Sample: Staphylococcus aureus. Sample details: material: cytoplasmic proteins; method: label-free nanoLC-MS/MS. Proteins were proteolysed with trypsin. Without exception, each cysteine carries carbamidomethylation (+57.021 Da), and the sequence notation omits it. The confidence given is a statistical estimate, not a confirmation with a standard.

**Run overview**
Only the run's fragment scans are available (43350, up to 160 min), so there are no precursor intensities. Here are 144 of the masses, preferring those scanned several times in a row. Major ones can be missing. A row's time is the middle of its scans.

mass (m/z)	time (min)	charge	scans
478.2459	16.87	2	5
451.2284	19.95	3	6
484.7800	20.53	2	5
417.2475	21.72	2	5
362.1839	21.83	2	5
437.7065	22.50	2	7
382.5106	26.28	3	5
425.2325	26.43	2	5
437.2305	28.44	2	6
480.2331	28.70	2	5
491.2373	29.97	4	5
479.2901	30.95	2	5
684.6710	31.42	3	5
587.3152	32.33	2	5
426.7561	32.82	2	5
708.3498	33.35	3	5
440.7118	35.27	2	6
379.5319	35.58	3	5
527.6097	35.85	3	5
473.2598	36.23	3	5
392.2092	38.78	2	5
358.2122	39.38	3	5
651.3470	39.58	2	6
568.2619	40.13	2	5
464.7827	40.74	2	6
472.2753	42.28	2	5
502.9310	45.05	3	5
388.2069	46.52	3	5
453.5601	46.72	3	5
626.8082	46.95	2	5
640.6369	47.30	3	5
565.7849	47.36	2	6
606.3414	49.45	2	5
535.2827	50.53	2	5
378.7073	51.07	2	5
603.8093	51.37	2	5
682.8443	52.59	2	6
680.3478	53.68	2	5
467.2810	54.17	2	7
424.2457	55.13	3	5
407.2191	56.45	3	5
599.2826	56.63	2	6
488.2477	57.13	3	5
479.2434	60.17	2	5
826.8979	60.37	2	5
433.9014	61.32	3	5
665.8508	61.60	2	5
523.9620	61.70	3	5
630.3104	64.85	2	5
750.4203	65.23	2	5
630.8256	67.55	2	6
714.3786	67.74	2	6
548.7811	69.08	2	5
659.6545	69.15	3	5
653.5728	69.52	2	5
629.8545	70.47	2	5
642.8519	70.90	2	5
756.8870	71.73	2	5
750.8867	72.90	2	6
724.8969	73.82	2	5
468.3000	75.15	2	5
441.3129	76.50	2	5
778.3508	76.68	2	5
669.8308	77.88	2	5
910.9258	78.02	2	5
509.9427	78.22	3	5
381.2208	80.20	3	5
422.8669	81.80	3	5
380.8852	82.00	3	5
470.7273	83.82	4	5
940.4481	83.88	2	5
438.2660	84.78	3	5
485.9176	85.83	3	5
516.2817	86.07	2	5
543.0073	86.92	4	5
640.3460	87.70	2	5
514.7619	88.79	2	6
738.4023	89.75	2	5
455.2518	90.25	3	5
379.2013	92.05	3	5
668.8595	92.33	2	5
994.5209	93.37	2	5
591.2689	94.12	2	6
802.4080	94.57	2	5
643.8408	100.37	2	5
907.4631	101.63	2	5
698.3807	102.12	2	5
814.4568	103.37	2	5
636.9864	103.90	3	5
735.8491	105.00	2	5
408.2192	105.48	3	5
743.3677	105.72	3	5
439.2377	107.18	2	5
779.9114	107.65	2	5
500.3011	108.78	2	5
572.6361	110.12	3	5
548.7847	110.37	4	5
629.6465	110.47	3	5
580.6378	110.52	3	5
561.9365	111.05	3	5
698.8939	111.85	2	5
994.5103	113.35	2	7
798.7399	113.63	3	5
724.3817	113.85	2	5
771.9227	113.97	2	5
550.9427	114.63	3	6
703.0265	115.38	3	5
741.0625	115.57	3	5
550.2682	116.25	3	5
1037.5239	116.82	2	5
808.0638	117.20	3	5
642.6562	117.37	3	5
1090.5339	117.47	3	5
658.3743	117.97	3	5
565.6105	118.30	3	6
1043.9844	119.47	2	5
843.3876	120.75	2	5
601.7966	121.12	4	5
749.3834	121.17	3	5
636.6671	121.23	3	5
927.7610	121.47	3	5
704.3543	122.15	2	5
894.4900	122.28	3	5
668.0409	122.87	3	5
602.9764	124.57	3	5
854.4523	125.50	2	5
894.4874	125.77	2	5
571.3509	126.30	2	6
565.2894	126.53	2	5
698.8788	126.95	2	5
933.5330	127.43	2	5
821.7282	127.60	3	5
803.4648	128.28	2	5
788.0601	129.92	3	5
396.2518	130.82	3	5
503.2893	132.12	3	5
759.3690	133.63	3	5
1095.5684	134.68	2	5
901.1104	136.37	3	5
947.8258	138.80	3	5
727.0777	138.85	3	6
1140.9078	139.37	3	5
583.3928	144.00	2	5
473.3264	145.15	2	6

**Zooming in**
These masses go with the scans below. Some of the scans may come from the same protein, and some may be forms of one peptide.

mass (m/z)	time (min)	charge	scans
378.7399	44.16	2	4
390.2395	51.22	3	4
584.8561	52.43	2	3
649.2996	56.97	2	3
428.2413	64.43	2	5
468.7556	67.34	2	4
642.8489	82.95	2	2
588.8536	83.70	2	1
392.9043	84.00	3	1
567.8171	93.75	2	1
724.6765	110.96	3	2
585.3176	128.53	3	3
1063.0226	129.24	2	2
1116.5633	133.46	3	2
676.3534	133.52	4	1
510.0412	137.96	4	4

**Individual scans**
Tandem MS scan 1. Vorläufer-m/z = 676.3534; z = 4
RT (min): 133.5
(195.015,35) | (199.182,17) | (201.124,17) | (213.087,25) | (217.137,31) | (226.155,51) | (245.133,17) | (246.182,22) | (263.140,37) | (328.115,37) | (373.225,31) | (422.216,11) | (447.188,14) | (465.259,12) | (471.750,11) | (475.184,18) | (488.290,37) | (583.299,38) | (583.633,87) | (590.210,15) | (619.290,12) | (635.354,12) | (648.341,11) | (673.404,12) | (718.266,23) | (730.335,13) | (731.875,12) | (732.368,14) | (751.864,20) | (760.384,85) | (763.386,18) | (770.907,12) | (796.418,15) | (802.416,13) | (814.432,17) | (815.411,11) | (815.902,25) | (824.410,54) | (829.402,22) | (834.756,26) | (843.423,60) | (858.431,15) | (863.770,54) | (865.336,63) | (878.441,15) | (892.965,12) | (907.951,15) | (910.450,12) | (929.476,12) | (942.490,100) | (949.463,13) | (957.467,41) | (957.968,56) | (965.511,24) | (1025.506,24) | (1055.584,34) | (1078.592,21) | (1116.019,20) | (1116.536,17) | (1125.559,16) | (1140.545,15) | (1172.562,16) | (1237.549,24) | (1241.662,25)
Potential peptides:
1) ISDERIEVIQGGSDRNDTIMNIVK - 90%
Source protein: Ribitol-5-phosphate cytidylyltransferase 1 (tarI1, Q99WW8)
Assigned peaks: 201.124 b2, 246.182 y2, 422.216 b7(2+), 471.750 b8(2+), 731.875 y13(2+), 751.864 y14-NH3(2+), 760.384 y14(2+), 796.418 y21(3+), 815.411 y15-H2O(2+), 815.902 y15-NH3(2+), 824.410 y15(2+), 834.756 y22(3+), 843.423 b7, 863.770 y23(3+), 942.490 b8, 1055.584 b9, 1172.562 b21(2+)

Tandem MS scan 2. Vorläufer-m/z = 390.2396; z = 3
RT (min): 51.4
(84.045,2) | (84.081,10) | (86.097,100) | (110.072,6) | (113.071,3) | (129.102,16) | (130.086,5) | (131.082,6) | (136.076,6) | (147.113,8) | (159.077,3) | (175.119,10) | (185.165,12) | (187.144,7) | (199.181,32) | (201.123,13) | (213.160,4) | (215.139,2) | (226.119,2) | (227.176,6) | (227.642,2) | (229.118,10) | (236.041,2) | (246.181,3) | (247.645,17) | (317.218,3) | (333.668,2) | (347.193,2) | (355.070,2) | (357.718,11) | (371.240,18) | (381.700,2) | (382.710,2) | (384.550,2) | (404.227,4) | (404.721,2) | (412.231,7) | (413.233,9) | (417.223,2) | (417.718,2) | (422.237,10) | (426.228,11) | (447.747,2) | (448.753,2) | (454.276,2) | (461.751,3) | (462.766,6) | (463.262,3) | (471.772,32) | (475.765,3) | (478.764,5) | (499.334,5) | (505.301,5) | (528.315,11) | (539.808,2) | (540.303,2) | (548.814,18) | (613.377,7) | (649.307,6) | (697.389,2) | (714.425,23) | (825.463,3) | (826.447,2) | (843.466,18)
Potential peptides:
1) IIVETNKPVR - 70%
2) LLVETNKPVR - 25%
I/L variants: identical fragment masses.
Source protein: Ribitol-5-phosphate cytidylyltransferase 1 (tarI1, Q99WW8)
Assigned peaks (best match): 84.045 imm. E-H2O, 84.081 imm. K-NH3, 86.097 imm. L/I, 175.119 y1, 185.165 int IV-CO, 199.181 a2, 201.123 int VE-CO, 213.160 int IV, 227.176 b2, 229.118 int VE, 357.718 y6(2+), 371.240 y3, 413.233 y7-H2O(2+), 422.237 y7(2+), 462.766 y8-H2O(2+), 463.262 y8-NH3(2+), 471.772 y8(2+), 499.334 y4, 528.315 y9(2+), 613.377 y5, 714.425 y6, 825.463 y7-H2O, 826.447 y7-NH3, 843.466 y7

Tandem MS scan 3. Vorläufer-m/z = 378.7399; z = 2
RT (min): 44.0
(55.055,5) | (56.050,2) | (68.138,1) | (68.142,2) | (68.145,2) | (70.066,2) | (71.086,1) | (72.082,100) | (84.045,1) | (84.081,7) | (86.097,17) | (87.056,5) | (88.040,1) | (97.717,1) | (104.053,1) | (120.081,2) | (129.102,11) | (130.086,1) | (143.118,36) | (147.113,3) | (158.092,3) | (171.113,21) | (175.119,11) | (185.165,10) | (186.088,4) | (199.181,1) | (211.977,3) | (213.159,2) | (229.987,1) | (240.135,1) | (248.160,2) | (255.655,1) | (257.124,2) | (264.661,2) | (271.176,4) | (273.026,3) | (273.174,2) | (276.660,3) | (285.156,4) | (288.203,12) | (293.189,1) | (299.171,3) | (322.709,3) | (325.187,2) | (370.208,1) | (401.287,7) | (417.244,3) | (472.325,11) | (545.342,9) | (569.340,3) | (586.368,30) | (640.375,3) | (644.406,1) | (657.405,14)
Potential peptides:
1) VANAIIR - 99%
Source protein: Ribitol-5-phosphate cytidylyltransferase 1 (tarI1, Q99WW8)
Assigned peaks: 72.082 imm. V, 86.097 imm. L/I, 87.056 imm. N, 143.118 a2, 158.092 y1-NH3, 171.113 b2, 175.119 y1, 186.088 int AN, 257.124 int ANA, 271.176 y2-NH3, 285.156 b3, 288.203 y2, 299.171 int NAI, 370.208 int ANAI, 401.287 y3, 472.325 y4, 569.340 y5-NH3, 586.368 y5, 640.375 y6-NH3, 657.405 y6

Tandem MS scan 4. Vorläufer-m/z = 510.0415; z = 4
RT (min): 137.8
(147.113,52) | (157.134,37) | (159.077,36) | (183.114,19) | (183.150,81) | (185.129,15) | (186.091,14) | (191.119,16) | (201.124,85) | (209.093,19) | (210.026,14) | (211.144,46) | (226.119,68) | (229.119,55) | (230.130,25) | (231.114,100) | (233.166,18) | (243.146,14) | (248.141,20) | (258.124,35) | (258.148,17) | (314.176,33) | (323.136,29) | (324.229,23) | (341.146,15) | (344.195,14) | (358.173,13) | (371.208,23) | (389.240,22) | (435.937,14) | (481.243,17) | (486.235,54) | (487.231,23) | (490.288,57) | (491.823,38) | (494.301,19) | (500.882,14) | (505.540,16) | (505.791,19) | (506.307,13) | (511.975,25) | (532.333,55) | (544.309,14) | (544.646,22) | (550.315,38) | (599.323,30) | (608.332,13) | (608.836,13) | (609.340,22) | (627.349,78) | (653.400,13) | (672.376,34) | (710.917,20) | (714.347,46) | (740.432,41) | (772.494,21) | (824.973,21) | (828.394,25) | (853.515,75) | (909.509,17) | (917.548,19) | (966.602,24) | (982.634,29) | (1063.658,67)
Potential peptides:
1) QFLDLDNKPILIHTLEK - 70%
2) QFLDIDNKPILIHTIEK - 25%
I/L variants: identical fragment masses.
Source protein: Ribitol-5-phosphate cytidylyltransferase 1 (tarI1, Q99WW8) (or a close relative)
Assigned peaks (best match): 147.113 y1, 183.150 int PI-CO, 201.124 int LD-CO, 211.144 int PI, 229.119 int LD, 243.146 int NK, 248.141 a2, 258.124 b2-H2O, 258.148 y2-H2O, 314.176 y5(2+), 324.229 int PIL, 358.173 int DNK, 371.208 b3-H2O, 389.240 y3, 435.937 y11(3+), 481.243 int HTLE, 486.235 b4-H2O, 490.288 y4, 505.540 p-H2O(4+), 505.791 p-NH3(4+), 511.975 y13(3+), 532.333 y9(2+), 550.315 b14(3+), 599.323 b5-H2O, 609.340 y5-H2O, 627.349 y5, 653.400 y11(2+), 710.917 y12(2+), 714.347 b6-H2O, 740.432 y6, 828.394 b7-H2O, 853.515 y7, 966.602 y8, 1063.658 y9

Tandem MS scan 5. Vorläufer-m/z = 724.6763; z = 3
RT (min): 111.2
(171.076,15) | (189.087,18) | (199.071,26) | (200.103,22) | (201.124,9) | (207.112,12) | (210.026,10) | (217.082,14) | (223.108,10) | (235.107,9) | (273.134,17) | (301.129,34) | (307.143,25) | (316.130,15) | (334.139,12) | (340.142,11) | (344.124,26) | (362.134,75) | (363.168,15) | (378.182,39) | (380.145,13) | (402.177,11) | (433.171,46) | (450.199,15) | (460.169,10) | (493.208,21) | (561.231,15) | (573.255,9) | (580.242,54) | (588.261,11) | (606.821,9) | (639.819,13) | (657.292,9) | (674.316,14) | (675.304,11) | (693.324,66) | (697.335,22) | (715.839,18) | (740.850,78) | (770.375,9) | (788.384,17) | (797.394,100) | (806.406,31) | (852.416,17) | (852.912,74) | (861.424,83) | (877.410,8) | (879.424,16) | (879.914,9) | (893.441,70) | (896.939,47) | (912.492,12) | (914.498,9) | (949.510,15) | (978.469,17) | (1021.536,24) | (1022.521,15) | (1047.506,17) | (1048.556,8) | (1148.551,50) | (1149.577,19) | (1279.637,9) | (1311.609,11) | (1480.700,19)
Potential peptides:
1) ESYAQLSDEQKSILSDACK - 99%
Source protein: Ribitol-5-phosphate cytidylyltransferase 1 (tarI1, Q99WW8)
Assigned peaks: 189.087 a2, 199.071 b2-H2O, 200.103 int AQ, 201.124 int LS, 207.112 int YA-CO, 217.082 b2, 235.107 int YA, 307.143 y2, 362.134 b3-H2O, 363.168 int YAQ, 378.182 y3, 380.145 b3, 433.171 b4-H2O, 450.199 int SYAQ, 460.169 int SDEQ, 493.208 y4, 561.231 b5-H2O, 580.242 y5, 639.819 y11(2+), 674.316 b6-H2O, 675.304 b6-NH3, 693.324 y6, 697.335 y12(2+), 740.850 y13(2+), 797.394 y14(2+), 806.406 y7, 852.416 y15-H2O(2+), 852.912 y15-NH3(2+), 861.424 y15(2+), 893.441 y8, 896.939 y16(2+), 978.469 y17(2+), 1021.536 y9, 1480.700 y13

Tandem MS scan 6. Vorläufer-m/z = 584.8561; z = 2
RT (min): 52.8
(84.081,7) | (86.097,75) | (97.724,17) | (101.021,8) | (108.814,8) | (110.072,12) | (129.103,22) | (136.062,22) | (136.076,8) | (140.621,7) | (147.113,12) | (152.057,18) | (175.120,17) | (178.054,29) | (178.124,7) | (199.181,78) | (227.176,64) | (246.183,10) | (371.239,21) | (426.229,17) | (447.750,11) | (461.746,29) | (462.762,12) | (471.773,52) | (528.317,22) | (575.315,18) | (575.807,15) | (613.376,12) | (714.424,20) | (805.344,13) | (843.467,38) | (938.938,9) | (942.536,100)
Potential peptides:
1) IIVETNKPVR - 70%
2) LLVETNKPVR - 25%
I/L variants: identical fragment masses.
Source protein: Ribitol-5-phosphate cytidylyltransferase 1 (tarI1, Q99WW8)
Assigned peaks (best match): 84.081 imm. K-NH3, 86.097 imm. L/I, 175.120 y1, 199.181 a2, 227.176 b2, 371.239 y3, 462.762 y8-H2O(2+), 471.773 y8(2+), 528.317 y9(2+), 613.376 y5, 714.424 y6, 843.467 y7, 942.536 y8

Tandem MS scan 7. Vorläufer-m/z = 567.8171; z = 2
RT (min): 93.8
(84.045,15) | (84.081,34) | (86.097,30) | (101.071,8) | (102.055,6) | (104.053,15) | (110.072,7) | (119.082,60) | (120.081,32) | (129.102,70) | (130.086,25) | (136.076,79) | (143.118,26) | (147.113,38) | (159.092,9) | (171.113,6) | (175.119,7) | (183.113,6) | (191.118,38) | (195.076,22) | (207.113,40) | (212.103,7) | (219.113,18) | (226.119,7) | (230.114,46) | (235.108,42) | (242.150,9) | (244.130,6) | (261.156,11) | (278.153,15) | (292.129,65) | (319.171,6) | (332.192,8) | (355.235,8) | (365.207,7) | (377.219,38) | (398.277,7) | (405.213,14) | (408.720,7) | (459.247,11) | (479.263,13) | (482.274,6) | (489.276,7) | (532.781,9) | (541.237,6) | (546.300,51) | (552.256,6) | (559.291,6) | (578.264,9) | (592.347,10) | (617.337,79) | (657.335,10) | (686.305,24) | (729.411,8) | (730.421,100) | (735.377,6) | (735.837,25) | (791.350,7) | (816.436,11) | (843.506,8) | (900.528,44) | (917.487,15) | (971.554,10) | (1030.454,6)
Potential peptides:
1) YAGILAGGIGSR - 99%
Source protein: Ribitol-5-phosphate cytidylyltransferase 1 (tarI1, Q99WW8) (or a close relative)
Assigned peaks: 86.097 imm. L/I, 136.076 imm. Y, 143.118 int GI-CO, 171.113 int GI, 175.119 y1, 207.113 a2, 235.108 b2, 242.150 int AGI, 292.129 b3, 319.171 y3, 355.235 int AGIL, 377.219 a4, 405.213 b4, 489.276 y5, 546.300 y6, 617.337 y7, 730.421 y8, 843.506 y9, 900.528 y10, 971.554 y11
Likely also present: AFTSHLFANK (2+), giving 147.113 y1, 219.113 b2, 261.156 y2, 332.192 y3, 479.263 y4, 592.347 y5, 657.335 b6, 816.436 y7, 917.487 y8

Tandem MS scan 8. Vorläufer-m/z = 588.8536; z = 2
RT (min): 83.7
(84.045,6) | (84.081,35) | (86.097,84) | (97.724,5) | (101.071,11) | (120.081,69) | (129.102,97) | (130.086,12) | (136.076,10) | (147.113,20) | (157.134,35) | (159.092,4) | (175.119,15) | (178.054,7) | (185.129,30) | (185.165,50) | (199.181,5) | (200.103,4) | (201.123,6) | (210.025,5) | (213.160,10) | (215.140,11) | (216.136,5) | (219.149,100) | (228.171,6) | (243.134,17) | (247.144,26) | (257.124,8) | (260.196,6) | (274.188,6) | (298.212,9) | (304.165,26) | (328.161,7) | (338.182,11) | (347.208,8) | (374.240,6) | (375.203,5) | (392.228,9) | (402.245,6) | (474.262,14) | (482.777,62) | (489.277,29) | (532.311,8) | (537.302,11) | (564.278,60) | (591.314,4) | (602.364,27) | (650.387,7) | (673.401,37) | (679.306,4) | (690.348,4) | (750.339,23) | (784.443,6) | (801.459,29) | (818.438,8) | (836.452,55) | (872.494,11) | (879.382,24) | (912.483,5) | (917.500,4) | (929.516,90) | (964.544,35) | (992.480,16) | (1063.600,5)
Potential peptides:
1) LVKGELYNIK - 99%
Source protein: Ribitol-5-phosphate cytidylyltransferase 1 (tarI1, Q99WW8)
Assigned peaks: 84.045 imm. E-H2O, 84.081 imm. K-NH3, 86.097 imm. L/I, 129.102 y1-H2O, 130.086 y1-NH3, 136.076 imm. Y, 147.113 y1, 185.165 a2, 213.160 b2, 260.196 y2, 374.240 y3, 474.262 y8-NH3(2+), 482.777 y8(2+), 532.311 y9(2+), 537.302 y4, 650.387 y5, 818.438 y7-H2O, 836.452 y7, 917.500 b8, 964.544 y8
Likely also present: FVGAQAISQVR (2+), giving 175.119 y1, 247.144 b2, 274.188 y2, 304.165 b3, 375.203 b4, 402.245 y3, 489.277 y4, 602.364 y5, 673.401 y6, 801.459 y7, 872.494 y8, 929.516 y9

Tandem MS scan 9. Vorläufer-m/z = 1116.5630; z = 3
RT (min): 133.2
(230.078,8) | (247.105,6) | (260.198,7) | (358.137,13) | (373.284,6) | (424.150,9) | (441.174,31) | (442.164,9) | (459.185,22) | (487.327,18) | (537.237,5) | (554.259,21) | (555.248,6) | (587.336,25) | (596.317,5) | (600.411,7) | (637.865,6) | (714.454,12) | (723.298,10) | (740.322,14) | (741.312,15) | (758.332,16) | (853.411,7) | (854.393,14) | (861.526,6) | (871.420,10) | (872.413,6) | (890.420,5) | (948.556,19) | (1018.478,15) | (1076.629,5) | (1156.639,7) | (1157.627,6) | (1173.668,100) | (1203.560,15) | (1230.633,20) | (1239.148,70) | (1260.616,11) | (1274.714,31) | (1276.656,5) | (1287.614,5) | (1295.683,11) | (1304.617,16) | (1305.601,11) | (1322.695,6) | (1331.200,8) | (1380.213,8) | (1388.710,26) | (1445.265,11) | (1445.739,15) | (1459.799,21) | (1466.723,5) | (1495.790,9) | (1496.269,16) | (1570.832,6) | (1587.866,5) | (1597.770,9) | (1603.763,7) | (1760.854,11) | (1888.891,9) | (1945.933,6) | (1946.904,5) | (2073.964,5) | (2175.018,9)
Potential peptides:
1) DNQTIDAIPVRNEMYQGQTPQSFNINLLK - 99%
Source protein: Ribitol-5-phosphate cytidylyltransferase 1 (tarI1, Q99WW8)
Assigned peaks: 230.078 b2, 260.198 y2, 358.137 b3, 373.284 y3, 441.174 b4-H2O, 442.164 b4-NH3, 459.185 b4, 487.327 y4, 554.259 b5-H2O, 555.248 b5-NH3, 587.336 y10(2+), 596.317 int PVRNE, 600.411 y5, 637.865 y11(2+), 714.454 y6, 740.322 b7-H2O, 741.312 b7-NH3, 758.332 b7, 853.411 b8-H2O, 854.393 b8-NH3, 861.526 y7, 871.420 b8, 872.413 b15-NH3(2+), 948.556 y8, 1076.629 y9, 1156.639 y10-NH3, 1173.668 y10, 1230.633 y21-NH3(2+), 1239.148 y21(2+), 1274.714 y11, 1295.683 y22(2+), 1322.695 y23-NH3(2+), 1331.200 y23(2+), 1380.213 y24-NH3(2+), 1388.710 y24(2+), 1445.265 y25(2+), 1459.799 y13, 1466.723 b13, 1495.790 y26(2+), 1570.832 y14-NH3, 1587.866 y14, 1597.770 b14, 1760.854 b15, 1888.891 b16, 1945.933 b17, 2073.964 b18, 2175.018 b19

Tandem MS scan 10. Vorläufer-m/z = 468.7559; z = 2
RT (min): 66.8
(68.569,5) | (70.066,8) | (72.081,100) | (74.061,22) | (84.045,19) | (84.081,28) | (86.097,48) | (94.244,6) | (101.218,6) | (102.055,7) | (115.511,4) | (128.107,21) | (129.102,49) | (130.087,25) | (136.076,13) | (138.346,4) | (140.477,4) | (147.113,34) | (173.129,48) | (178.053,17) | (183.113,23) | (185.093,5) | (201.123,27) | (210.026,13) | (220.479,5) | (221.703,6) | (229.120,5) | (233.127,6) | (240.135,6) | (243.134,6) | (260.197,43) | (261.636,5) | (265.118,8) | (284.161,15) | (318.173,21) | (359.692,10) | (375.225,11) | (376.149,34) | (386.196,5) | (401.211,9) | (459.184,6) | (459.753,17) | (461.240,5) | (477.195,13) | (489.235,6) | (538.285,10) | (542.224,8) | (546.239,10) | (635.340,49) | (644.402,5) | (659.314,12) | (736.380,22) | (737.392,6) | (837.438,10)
Potential peptides:
1) VTTPYDLK - 99%
Source protein: Ribitol-5-phosphate cytidylyltransferase 1 (tarI1, Q99WW8) (or a close relative)
Assigned peaks: 70.066 imm. P, 72.081 imm. V, 74.061 imm. T, 84.081 imm. K-NH3, 86.097 imm. L/I, 129.102 y1-H2O, 130.087 y1-NH3, 136.076 imm. Y, 147.113 y1, 173.129 a2, 183.113 b2-H2O, 201.123 b2, 229.120 int DL, 260.197 y2, 284.161 b3-H2O, 318.173 y5(2+), 359.692 y6-H2O(2+), 375.225 y3, 376.149 int PYD, 459.753 p-H2O(2+), 477.195 int TPYD, 489.235 int PYDL, 538.285 y4, 635.340 y5, 736.380 y6, 837.438 y7

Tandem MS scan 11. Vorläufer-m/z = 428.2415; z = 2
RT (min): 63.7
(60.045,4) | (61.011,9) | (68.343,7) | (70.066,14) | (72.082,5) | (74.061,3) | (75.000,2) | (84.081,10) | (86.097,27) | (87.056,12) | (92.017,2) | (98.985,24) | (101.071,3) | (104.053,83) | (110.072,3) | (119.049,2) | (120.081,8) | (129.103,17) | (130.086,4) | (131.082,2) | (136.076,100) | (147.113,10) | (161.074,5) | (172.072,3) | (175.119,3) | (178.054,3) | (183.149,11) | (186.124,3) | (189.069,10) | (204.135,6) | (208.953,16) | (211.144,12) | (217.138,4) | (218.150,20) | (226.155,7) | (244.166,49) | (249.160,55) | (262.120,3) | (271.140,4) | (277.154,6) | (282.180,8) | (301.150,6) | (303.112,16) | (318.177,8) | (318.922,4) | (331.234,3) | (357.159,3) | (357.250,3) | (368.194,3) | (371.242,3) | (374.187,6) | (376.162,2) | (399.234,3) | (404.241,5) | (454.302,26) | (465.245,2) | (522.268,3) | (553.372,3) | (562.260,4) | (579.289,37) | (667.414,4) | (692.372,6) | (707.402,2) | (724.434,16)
Potential peptides:
1) MGNVPLPK - 99%
Source protein: Ribitol-5-phosphate cytidylyltransferase 1 (tarI1, Q99WW8) (or a close relative)
Assigned peaks: 70.066 imm. P, 72.082 imm. V, 84.081 imm. K-NH3, 86.097 imm. L/I, 87.056 imm. N, 104.053 imm. M, 129.103 y1-H2O, 130.086 y1-NH3, 147.113 y1, 161.074 a2, 189.069 b2, 226.155 y2-H2O, 244.166 y2, 271.140 int GNV, 303.112 b3, 357.250 y3, 368.194 int GNVP, 454.302 y4, 553.372 y5, 667.414 y6, 707.402 y7-NH3, 724.434 y7
Likely also present: YLGGFNGK (2+), giving 204.135 y2, 277.154 b2, 318.177 y3, 465.245 y4, 522.268 y5, 579.289 y6, 692.372 y7

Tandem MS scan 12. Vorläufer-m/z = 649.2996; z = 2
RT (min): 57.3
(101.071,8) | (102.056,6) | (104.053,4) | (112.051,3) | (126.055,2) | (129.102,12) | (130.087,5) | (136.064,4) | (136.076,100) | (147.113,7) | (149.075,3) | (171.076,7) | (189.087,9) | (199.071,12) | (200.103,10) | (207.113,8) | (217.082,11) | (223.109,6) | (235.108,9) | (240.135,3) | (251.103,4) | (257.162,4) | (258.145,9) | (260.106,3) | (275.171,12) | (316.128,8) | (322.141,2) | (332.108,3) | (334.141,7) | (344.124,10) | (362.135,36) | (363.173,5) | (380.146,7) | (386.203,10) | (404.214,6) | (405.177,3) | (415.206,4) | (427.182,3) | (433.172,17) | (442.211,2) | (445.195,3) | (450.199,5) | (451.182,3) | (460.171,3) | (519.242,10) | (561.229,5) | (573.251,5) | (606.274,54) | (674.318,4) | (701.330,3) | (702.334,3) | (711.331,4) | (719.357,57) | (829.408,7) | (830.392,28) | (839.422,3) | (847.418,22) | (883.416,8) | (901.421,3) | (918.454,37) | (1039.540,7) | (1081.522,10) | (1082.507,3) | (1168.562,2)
Against scan 5, this peptide measures about 874.42 Da lighter. Shared peaks include that scan's b2 and b3. Shifted by that mass: scan 5's y9 to 147.113 (y1 here), y13 to 606.274 (y5 here).
Potential peptides:
1) ESYAQLSDEQK - 99%
Source protein: Ribitol-5-phosphate cytidylyltransferase 1 (tarI1, Q99WW8)
Assigned peaks: 101.071 imm. Q, 102.056 a1, 129.102 y1-H2O, 130.087 y1-NH3, 136.076 imm. Y, 147.113 y1, 189.087 a2, 199.071 b2-H2O, 200.103 int AQ, 207.113 int YA-CO, 217.082 b2, 223.109 int SY-CO, 235.108 int YA, 251.103 int SY, 257.162 y2-H2O, 258.145 y2-NH3, 275.171 y2, 322.141 int SYA, 332.108 int SDE, 362.135 b3-H2O, 380.146 b3, 386.203 y3-H2O, 404.214 y3, 415.206 y7-H2O(2+), 433.172 b4-H2O, 445.195 int LSDE, 450.199 int SYAQ, 451.182 b4, 460.171 int SDEQ, 519.242 y4, 561.229 b5-H2O, 606.274 y5, 674.318 b6-H2O, 702.334 y6-NH3, 719.357 y6, 829.408 y7-H2O, 830.392 y7-NH3, 847.418 y7, 901.421 y8-NH3, 918.454 y8, 1081.522 y9

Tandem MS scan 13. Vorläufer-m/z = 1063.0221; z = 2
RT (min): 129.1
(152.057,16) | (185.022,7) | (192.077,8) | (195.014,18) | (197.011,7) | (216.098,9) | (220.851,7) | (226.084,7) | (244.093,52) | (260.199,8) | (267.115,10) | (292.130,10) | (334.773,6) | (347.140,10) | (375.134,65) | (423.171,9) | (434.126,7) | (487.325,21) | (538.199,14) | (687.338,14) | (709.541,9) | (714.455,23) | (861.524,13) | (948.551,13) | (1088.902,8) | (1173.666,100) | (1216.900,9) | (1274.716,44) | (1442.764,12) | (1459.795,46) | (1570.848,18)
Relative to scan 9, this peptide measures about 1222.64 Da lighter. Recurring here: scan 9's y2, y4, y6, y7, y8, y10, y11 and y13. Shifted by that mass: scan 9's b14 to 375.134 (b3 here).
Potential peptides:
1) NEMYQGQTPQSFNINLLK - 99%
Source protein: Ribitol-5-phosphate cytidylyltransferase 1 (tarI1, Q99WW8)
Assigned peaks: 216.098 a2, 226.084 b2-H2O, 244.093 b2, 260.199 y2, 292.130 int YQ, 347.140 a3, 375.134 b3, 423.171 int MYQ, 487.325 y4, 538.199 b4, 714.455 y6, 861.524 y7, 948.551 y8, 1173.666 y10, 1274.716 y11, 1442.764 y13-NH3, 1459.795 y13, 1570.848 y14-NH3

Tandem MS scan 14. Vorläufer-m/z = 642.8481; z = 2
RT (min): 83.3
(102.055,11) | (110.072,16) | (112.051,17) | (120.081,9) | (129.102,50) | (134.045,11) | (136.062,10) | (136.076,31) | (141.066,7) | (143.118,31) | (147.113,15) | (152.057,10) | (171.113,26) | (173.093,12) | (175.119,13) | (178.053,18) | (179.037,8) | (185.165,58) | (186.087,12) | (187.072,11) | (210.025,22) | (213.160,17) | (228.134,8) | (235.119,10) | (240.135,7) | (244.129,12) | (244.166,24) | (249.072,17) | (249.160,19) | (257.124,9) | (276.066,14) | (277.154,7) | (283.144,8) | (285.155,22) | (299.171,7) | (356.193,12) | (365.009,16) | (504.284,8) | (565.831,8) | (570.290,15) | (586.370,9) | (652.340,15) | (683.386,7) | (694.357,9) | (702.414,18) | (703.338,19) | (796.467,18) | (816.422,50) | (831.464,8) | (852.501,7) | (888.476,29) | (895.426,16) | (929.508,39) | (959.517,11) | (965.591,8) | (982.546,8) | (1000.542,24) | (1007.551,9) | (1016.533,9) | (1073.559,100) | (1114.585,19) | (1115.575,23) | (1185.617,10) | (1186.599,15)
Relative to scan 3, the neutral mass is about 528.22 Da heavier. Shared peaks include scan 3's b2 and b3. Moved by the same mass: scan 3's y1 to 703.338 (y7 here), y2 to 816.422 (y8 here), y3 to 929.508 (y9 here), y4 to 1000.542 (y10 here), y5 to 1114.585 (y11 here).
Potential peptides:
1) VANAIIRGGIADD - 99%
Source protein: Ribitol-5-phosphate cytidylyltransferase 1 (tarI1, Q99WW8)
Assigned peaks: 134.045 y1, 143.118 a2, 171.113 b2, 228.134 int GGI, 249.072 y2, 257.124 int ANA, 285.155 b3, 299.171 int NAI, 356.193 b4, 703.338 y7, 816.422 y8, 852.501 b9, 929.508 y9, 965.591 b10, 1000.542 y10, 1114.585 y11, 1185.617 y12
Likely also present: LVGGAGEETIIAR (2+), giving 175.119 y1, 213.160 b2, 702.414 y6, 888.476 y8, 959.517 y9, 1016.533 y10, 1073.559 y11

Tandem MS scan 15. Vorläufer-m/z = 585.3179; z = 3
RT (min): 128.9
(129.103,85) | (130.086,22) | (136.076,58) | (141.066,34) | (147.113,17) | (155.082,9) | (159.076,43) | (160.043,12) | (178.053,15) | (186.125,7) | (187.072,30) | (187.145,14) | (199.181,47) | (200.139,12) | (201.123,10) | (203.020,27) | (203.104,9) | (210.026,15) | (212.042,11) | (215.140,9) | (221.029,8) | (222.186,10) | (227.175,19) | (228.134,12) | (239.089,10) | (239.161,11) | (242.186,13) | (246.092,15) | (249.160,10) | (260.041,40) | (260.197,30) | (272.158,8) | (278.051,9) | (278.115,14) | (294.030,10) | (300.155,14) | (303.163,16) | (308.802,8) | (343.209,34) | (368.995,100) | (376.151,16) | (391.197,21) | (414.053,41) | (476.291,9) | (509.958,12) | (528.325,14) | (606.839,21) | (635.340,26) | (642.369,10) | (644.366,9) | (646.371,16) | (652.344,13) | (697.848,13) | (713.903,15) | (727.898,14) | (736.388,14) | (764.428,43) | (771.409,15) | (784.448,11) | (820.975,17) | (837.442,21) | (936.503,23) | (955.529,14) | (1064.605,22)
Compared with scan 10, this peptide measures about 817.43 Da heavier. The peaks in common include that scan's y1, y2, y5, y6 and y7.
Potential peptides:
1) GELYNIKVTTPYDLK - 99%
Source protein: Ribitol-5-phosphate cytidylyltransferase 1 (tarI1, Q99WW8) (or a close relative)
Assigned peaks: 129.103 y1-H2O, 130.086 y1-NH3, 136.076 imm. Y, 147.113 y1, 159.076 a2, 187.072 b2, 242.186 y2-H2O, 260.197 y2, 272.158 a3, 300.155 b3, 376.151 int PYD, 391.197 int LYN, 635.340 y5, 646.371 y11(2+), 727.898 y12(2+), 736.388 y6, 784.448 y13(2+), 837.442 y7, 936.503 y8, 1064.605 y9

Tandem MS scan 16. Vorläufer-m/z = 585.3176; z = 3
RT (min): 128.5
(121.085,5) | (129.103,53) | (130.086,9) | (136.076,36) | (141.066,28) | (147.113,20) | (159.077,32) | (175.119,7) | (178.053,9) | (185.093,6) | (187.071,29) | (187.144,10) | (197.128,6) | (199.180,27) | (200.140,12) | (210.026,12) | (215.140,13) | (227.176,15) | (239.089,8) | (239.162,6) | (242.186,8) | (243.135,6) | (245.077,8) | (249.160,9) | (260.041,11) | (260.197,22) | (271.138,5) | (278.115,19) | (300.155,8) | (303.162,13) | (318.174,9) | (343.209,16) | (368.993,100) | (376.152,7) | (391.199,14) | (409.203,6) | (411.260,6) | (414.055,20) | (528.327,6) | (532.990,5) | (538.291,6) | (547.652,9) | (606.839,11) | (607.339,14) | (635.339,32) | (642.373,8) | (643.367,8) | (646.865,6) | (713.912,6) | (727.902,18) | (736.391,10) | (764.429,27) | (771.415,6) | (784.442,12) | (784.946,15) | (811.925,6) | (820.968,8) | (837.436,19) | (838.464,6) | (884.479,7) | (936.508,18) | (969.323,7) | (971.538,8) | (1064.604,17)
Same precursor as scan 15 and at about the same time. Shared peaks include that scan's y2, y5, y6, y7, y8, y9, y12(2+) and y13(2+).
Potential peptides:
1) GELYNIKVTTPYDLK - 99%
Source protein: Ribitol-5-phosphate cytidylyltransferase 1 (tarI1, Q99WW8) (or a close relative)
Assigned peaks: 129.103 y1-H2O, 130.086 y1-NH3, 136.076 imm. Y, 147.113 y1, 159.077 a2, 187.071 b2, 242.186 y2-H2O, 260.197 y2, 300.155 b3, 318.174 y5(2+), 376.152 int PYD, 391.199 int LYN, 538.291 y4, 635.339 y5, 727.902 y12(2+), 736.391 y6, 784.442 y13(2+), 784.946 y13(2+) 13C, 837.436 y7, 936.508 y8, 1064.604 y9

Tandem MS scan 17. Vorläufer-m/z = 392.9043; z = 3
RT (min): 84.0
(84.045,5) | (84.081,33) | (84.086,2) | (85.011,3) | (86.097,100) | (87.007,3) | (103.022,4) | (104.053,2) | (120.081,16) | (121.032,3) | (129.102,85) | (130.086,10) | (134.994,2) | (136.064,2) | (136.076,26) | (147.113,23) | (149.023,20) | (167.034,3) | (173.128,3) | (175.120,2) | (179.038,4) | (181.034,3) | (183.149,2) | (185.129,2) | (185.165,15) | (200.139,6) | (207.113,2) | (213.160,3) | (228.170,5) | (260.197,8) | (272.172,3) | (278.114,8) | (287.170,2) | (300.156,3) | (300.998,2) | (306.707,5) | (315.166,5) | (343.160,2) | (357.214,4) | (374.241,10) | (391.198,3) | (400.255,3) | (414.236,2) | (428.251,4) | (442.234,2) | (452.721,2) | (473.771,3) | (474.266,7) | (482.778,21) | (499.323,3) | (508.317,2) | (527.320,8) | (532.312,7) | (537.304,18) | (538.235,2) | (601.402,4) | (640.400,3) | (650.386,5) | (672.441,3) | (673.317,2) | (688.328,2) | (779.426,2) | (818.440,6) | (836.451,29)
The same neutral mass as scan 8, at another charge and at about the same time. Shared peaks include scan 8's y1, y2, y3, y4, y5, y7, y8(2+) and y9(2+).
Potential peptides:
1) LVKGELYNIK - 99%
Source protein: Ribitol-5-phosphate cytidylyltransferase 1 (tarI1, Q99WW8)
Assigned peaks: 84.045 imm. E-H2O, 84.081 imm. K-NH3, 86.097 imm. L/I, 129.102 y1-H2O, 130.086 y1-NH3, 136.076 imm. Y, 147.113 y1, 185.165 a2, 213.160 b2, 228.170 int VK, 260.197 y2, 278.114 int YN, 300.156 int GEL, 315.166 int KGE, 357.214 y3-NH3, 374.241 y3, 391.198 int LYN, 414.236 int VKGE, 428.251 int KGEL, 473.771 y8-H2O(2+), 474.266 y8-NH3(2+), 482.778 y8(2+), 499.323 a5, 527.320 b5, 532.312 y9(2+), 537.304 y4, 640.400 b6, 650.386 y5, 779.426 y6, 818.440 y7-H2O, 836.451 y7

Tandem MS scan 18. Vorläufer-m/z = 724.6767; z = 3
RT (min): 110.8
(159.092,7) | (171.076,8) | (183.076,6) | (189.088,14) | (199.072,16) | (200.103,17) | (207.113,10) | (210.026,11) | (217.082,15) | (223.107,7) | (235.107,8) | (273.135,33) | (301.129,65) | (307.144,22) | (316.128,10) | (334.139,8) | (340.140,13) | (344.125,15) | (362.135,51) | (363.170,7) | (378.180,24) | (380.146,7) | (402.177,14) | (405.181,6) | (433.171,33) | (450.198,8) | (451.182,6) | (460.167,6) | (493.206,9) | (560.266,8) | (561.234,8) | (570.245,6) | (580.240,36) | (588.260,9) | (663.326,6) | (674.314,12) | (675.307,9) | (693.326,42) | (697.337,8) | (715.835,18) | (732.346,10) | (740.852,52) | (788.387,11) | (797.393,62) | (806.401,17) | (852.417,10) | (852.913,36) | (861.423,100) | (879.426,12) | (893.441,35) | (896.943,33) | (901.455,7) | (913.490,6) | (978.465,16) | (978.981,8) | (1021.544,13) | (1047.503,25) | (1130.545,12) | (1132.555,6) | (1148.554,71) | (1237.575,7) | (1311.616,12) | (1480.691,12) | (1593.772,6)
The same precursor as scan 5 and at about the same time. Recurring here: scan 5's y9, y12(2+), y13, y13(2+), y14(2+), y15(2+), y16(2+) and y17(2+).
Potential peptides:
1) ESYAQLSDEQKSILSDACK - 99%
Source protein: Ribitol-5-phosphate cytidylyltransferase 1 (tarI1, Q99WW8)
Assigned peaks: 189.088 a2, 199.072 b2-H2O, 200.103 int AQ, 207.113 int YA-CO, 217.082 b2, 235.107 int YA, 307.144 y2, 362.135 b3-H2O, 363.170 int YAQ, 378.180 y3, 380.146 b3, 433.171 b4-H2O, 450.198 int SYAQ, 451.182 b4, 460.167 int SDEQ, 493.206 y4, 561.234 b5-H2O, 580.240 y5, 674.314 b6-H2O, 693.326 y6, 697.337 y12(2+), 740.852 y13(2+), 797.393 y14(2+), 806.401 y7, 852.417 y15-H2O(2+), 852.913 y15-NH3(2+), 861.423 y15(2+), 893.441 y8, 896.943 y16(2+), 978.465 y17(2+), 1021.544 y9, 1480.691 y13, 1593.772 y14

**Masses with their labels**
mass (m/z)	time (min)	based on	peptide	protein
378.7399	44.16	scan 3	VANAIIR	tarI1
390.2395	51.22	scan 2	IIVETNKPVR (I or L uncertain)	tarI1
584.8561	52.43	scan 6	IIVETNKPVR (I or L uncertain)	tarI1
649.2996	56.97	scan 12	ESYAQLSDEQK	tarI1
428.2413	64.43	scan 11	MGNVPLPK	tarI1 (or a close relative)
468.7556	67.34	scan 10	VTTPYDLK	tarI1 (or a close relative)
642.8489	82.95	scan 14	VANAIIRGGIADD	tarI1
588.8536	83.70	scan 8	LVKGELYNIK	tarI1
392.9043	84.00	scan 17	LVKGELYNIK	tarI1
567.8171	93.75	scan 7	YAGILAGGIGSR	tarI1 (or a close relative)
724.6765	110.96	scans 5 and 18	ESYAQLSDEQKSILSDACK	tarI1
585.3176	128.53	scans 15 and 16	GELYNIKVTTPYDLK	tarI1 (or a close relative)
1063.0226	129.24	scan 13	NEMYQGQTPQSFNINLLK	tarI1
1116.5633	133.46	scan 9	DNQTIDAIPVRNEMYQGQTPQSFNINLLK	tarI1
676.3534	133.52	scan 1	ISDERIEVIQGGSDRNDTIMNIVK	tarI1
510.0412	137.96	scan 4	QFLDLDNKPILIHTLEK (I or L uncertain)	tarI1 (or a close relative)

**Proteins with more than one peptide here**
- Scans 1, 2, 3, 4, 5, 6, 7, 8, 9, 10, 11, 12, 13, 14, 15, 16, 17 and 18: 14 peptides of Ribitol-5-phosphate cytidylyltransferase 1 (tarI1, Q99WW8). These scans cover residues 3-39, 70-93 and 150-238 of its 238 residues. 5 of the peptides could also come from a close relative.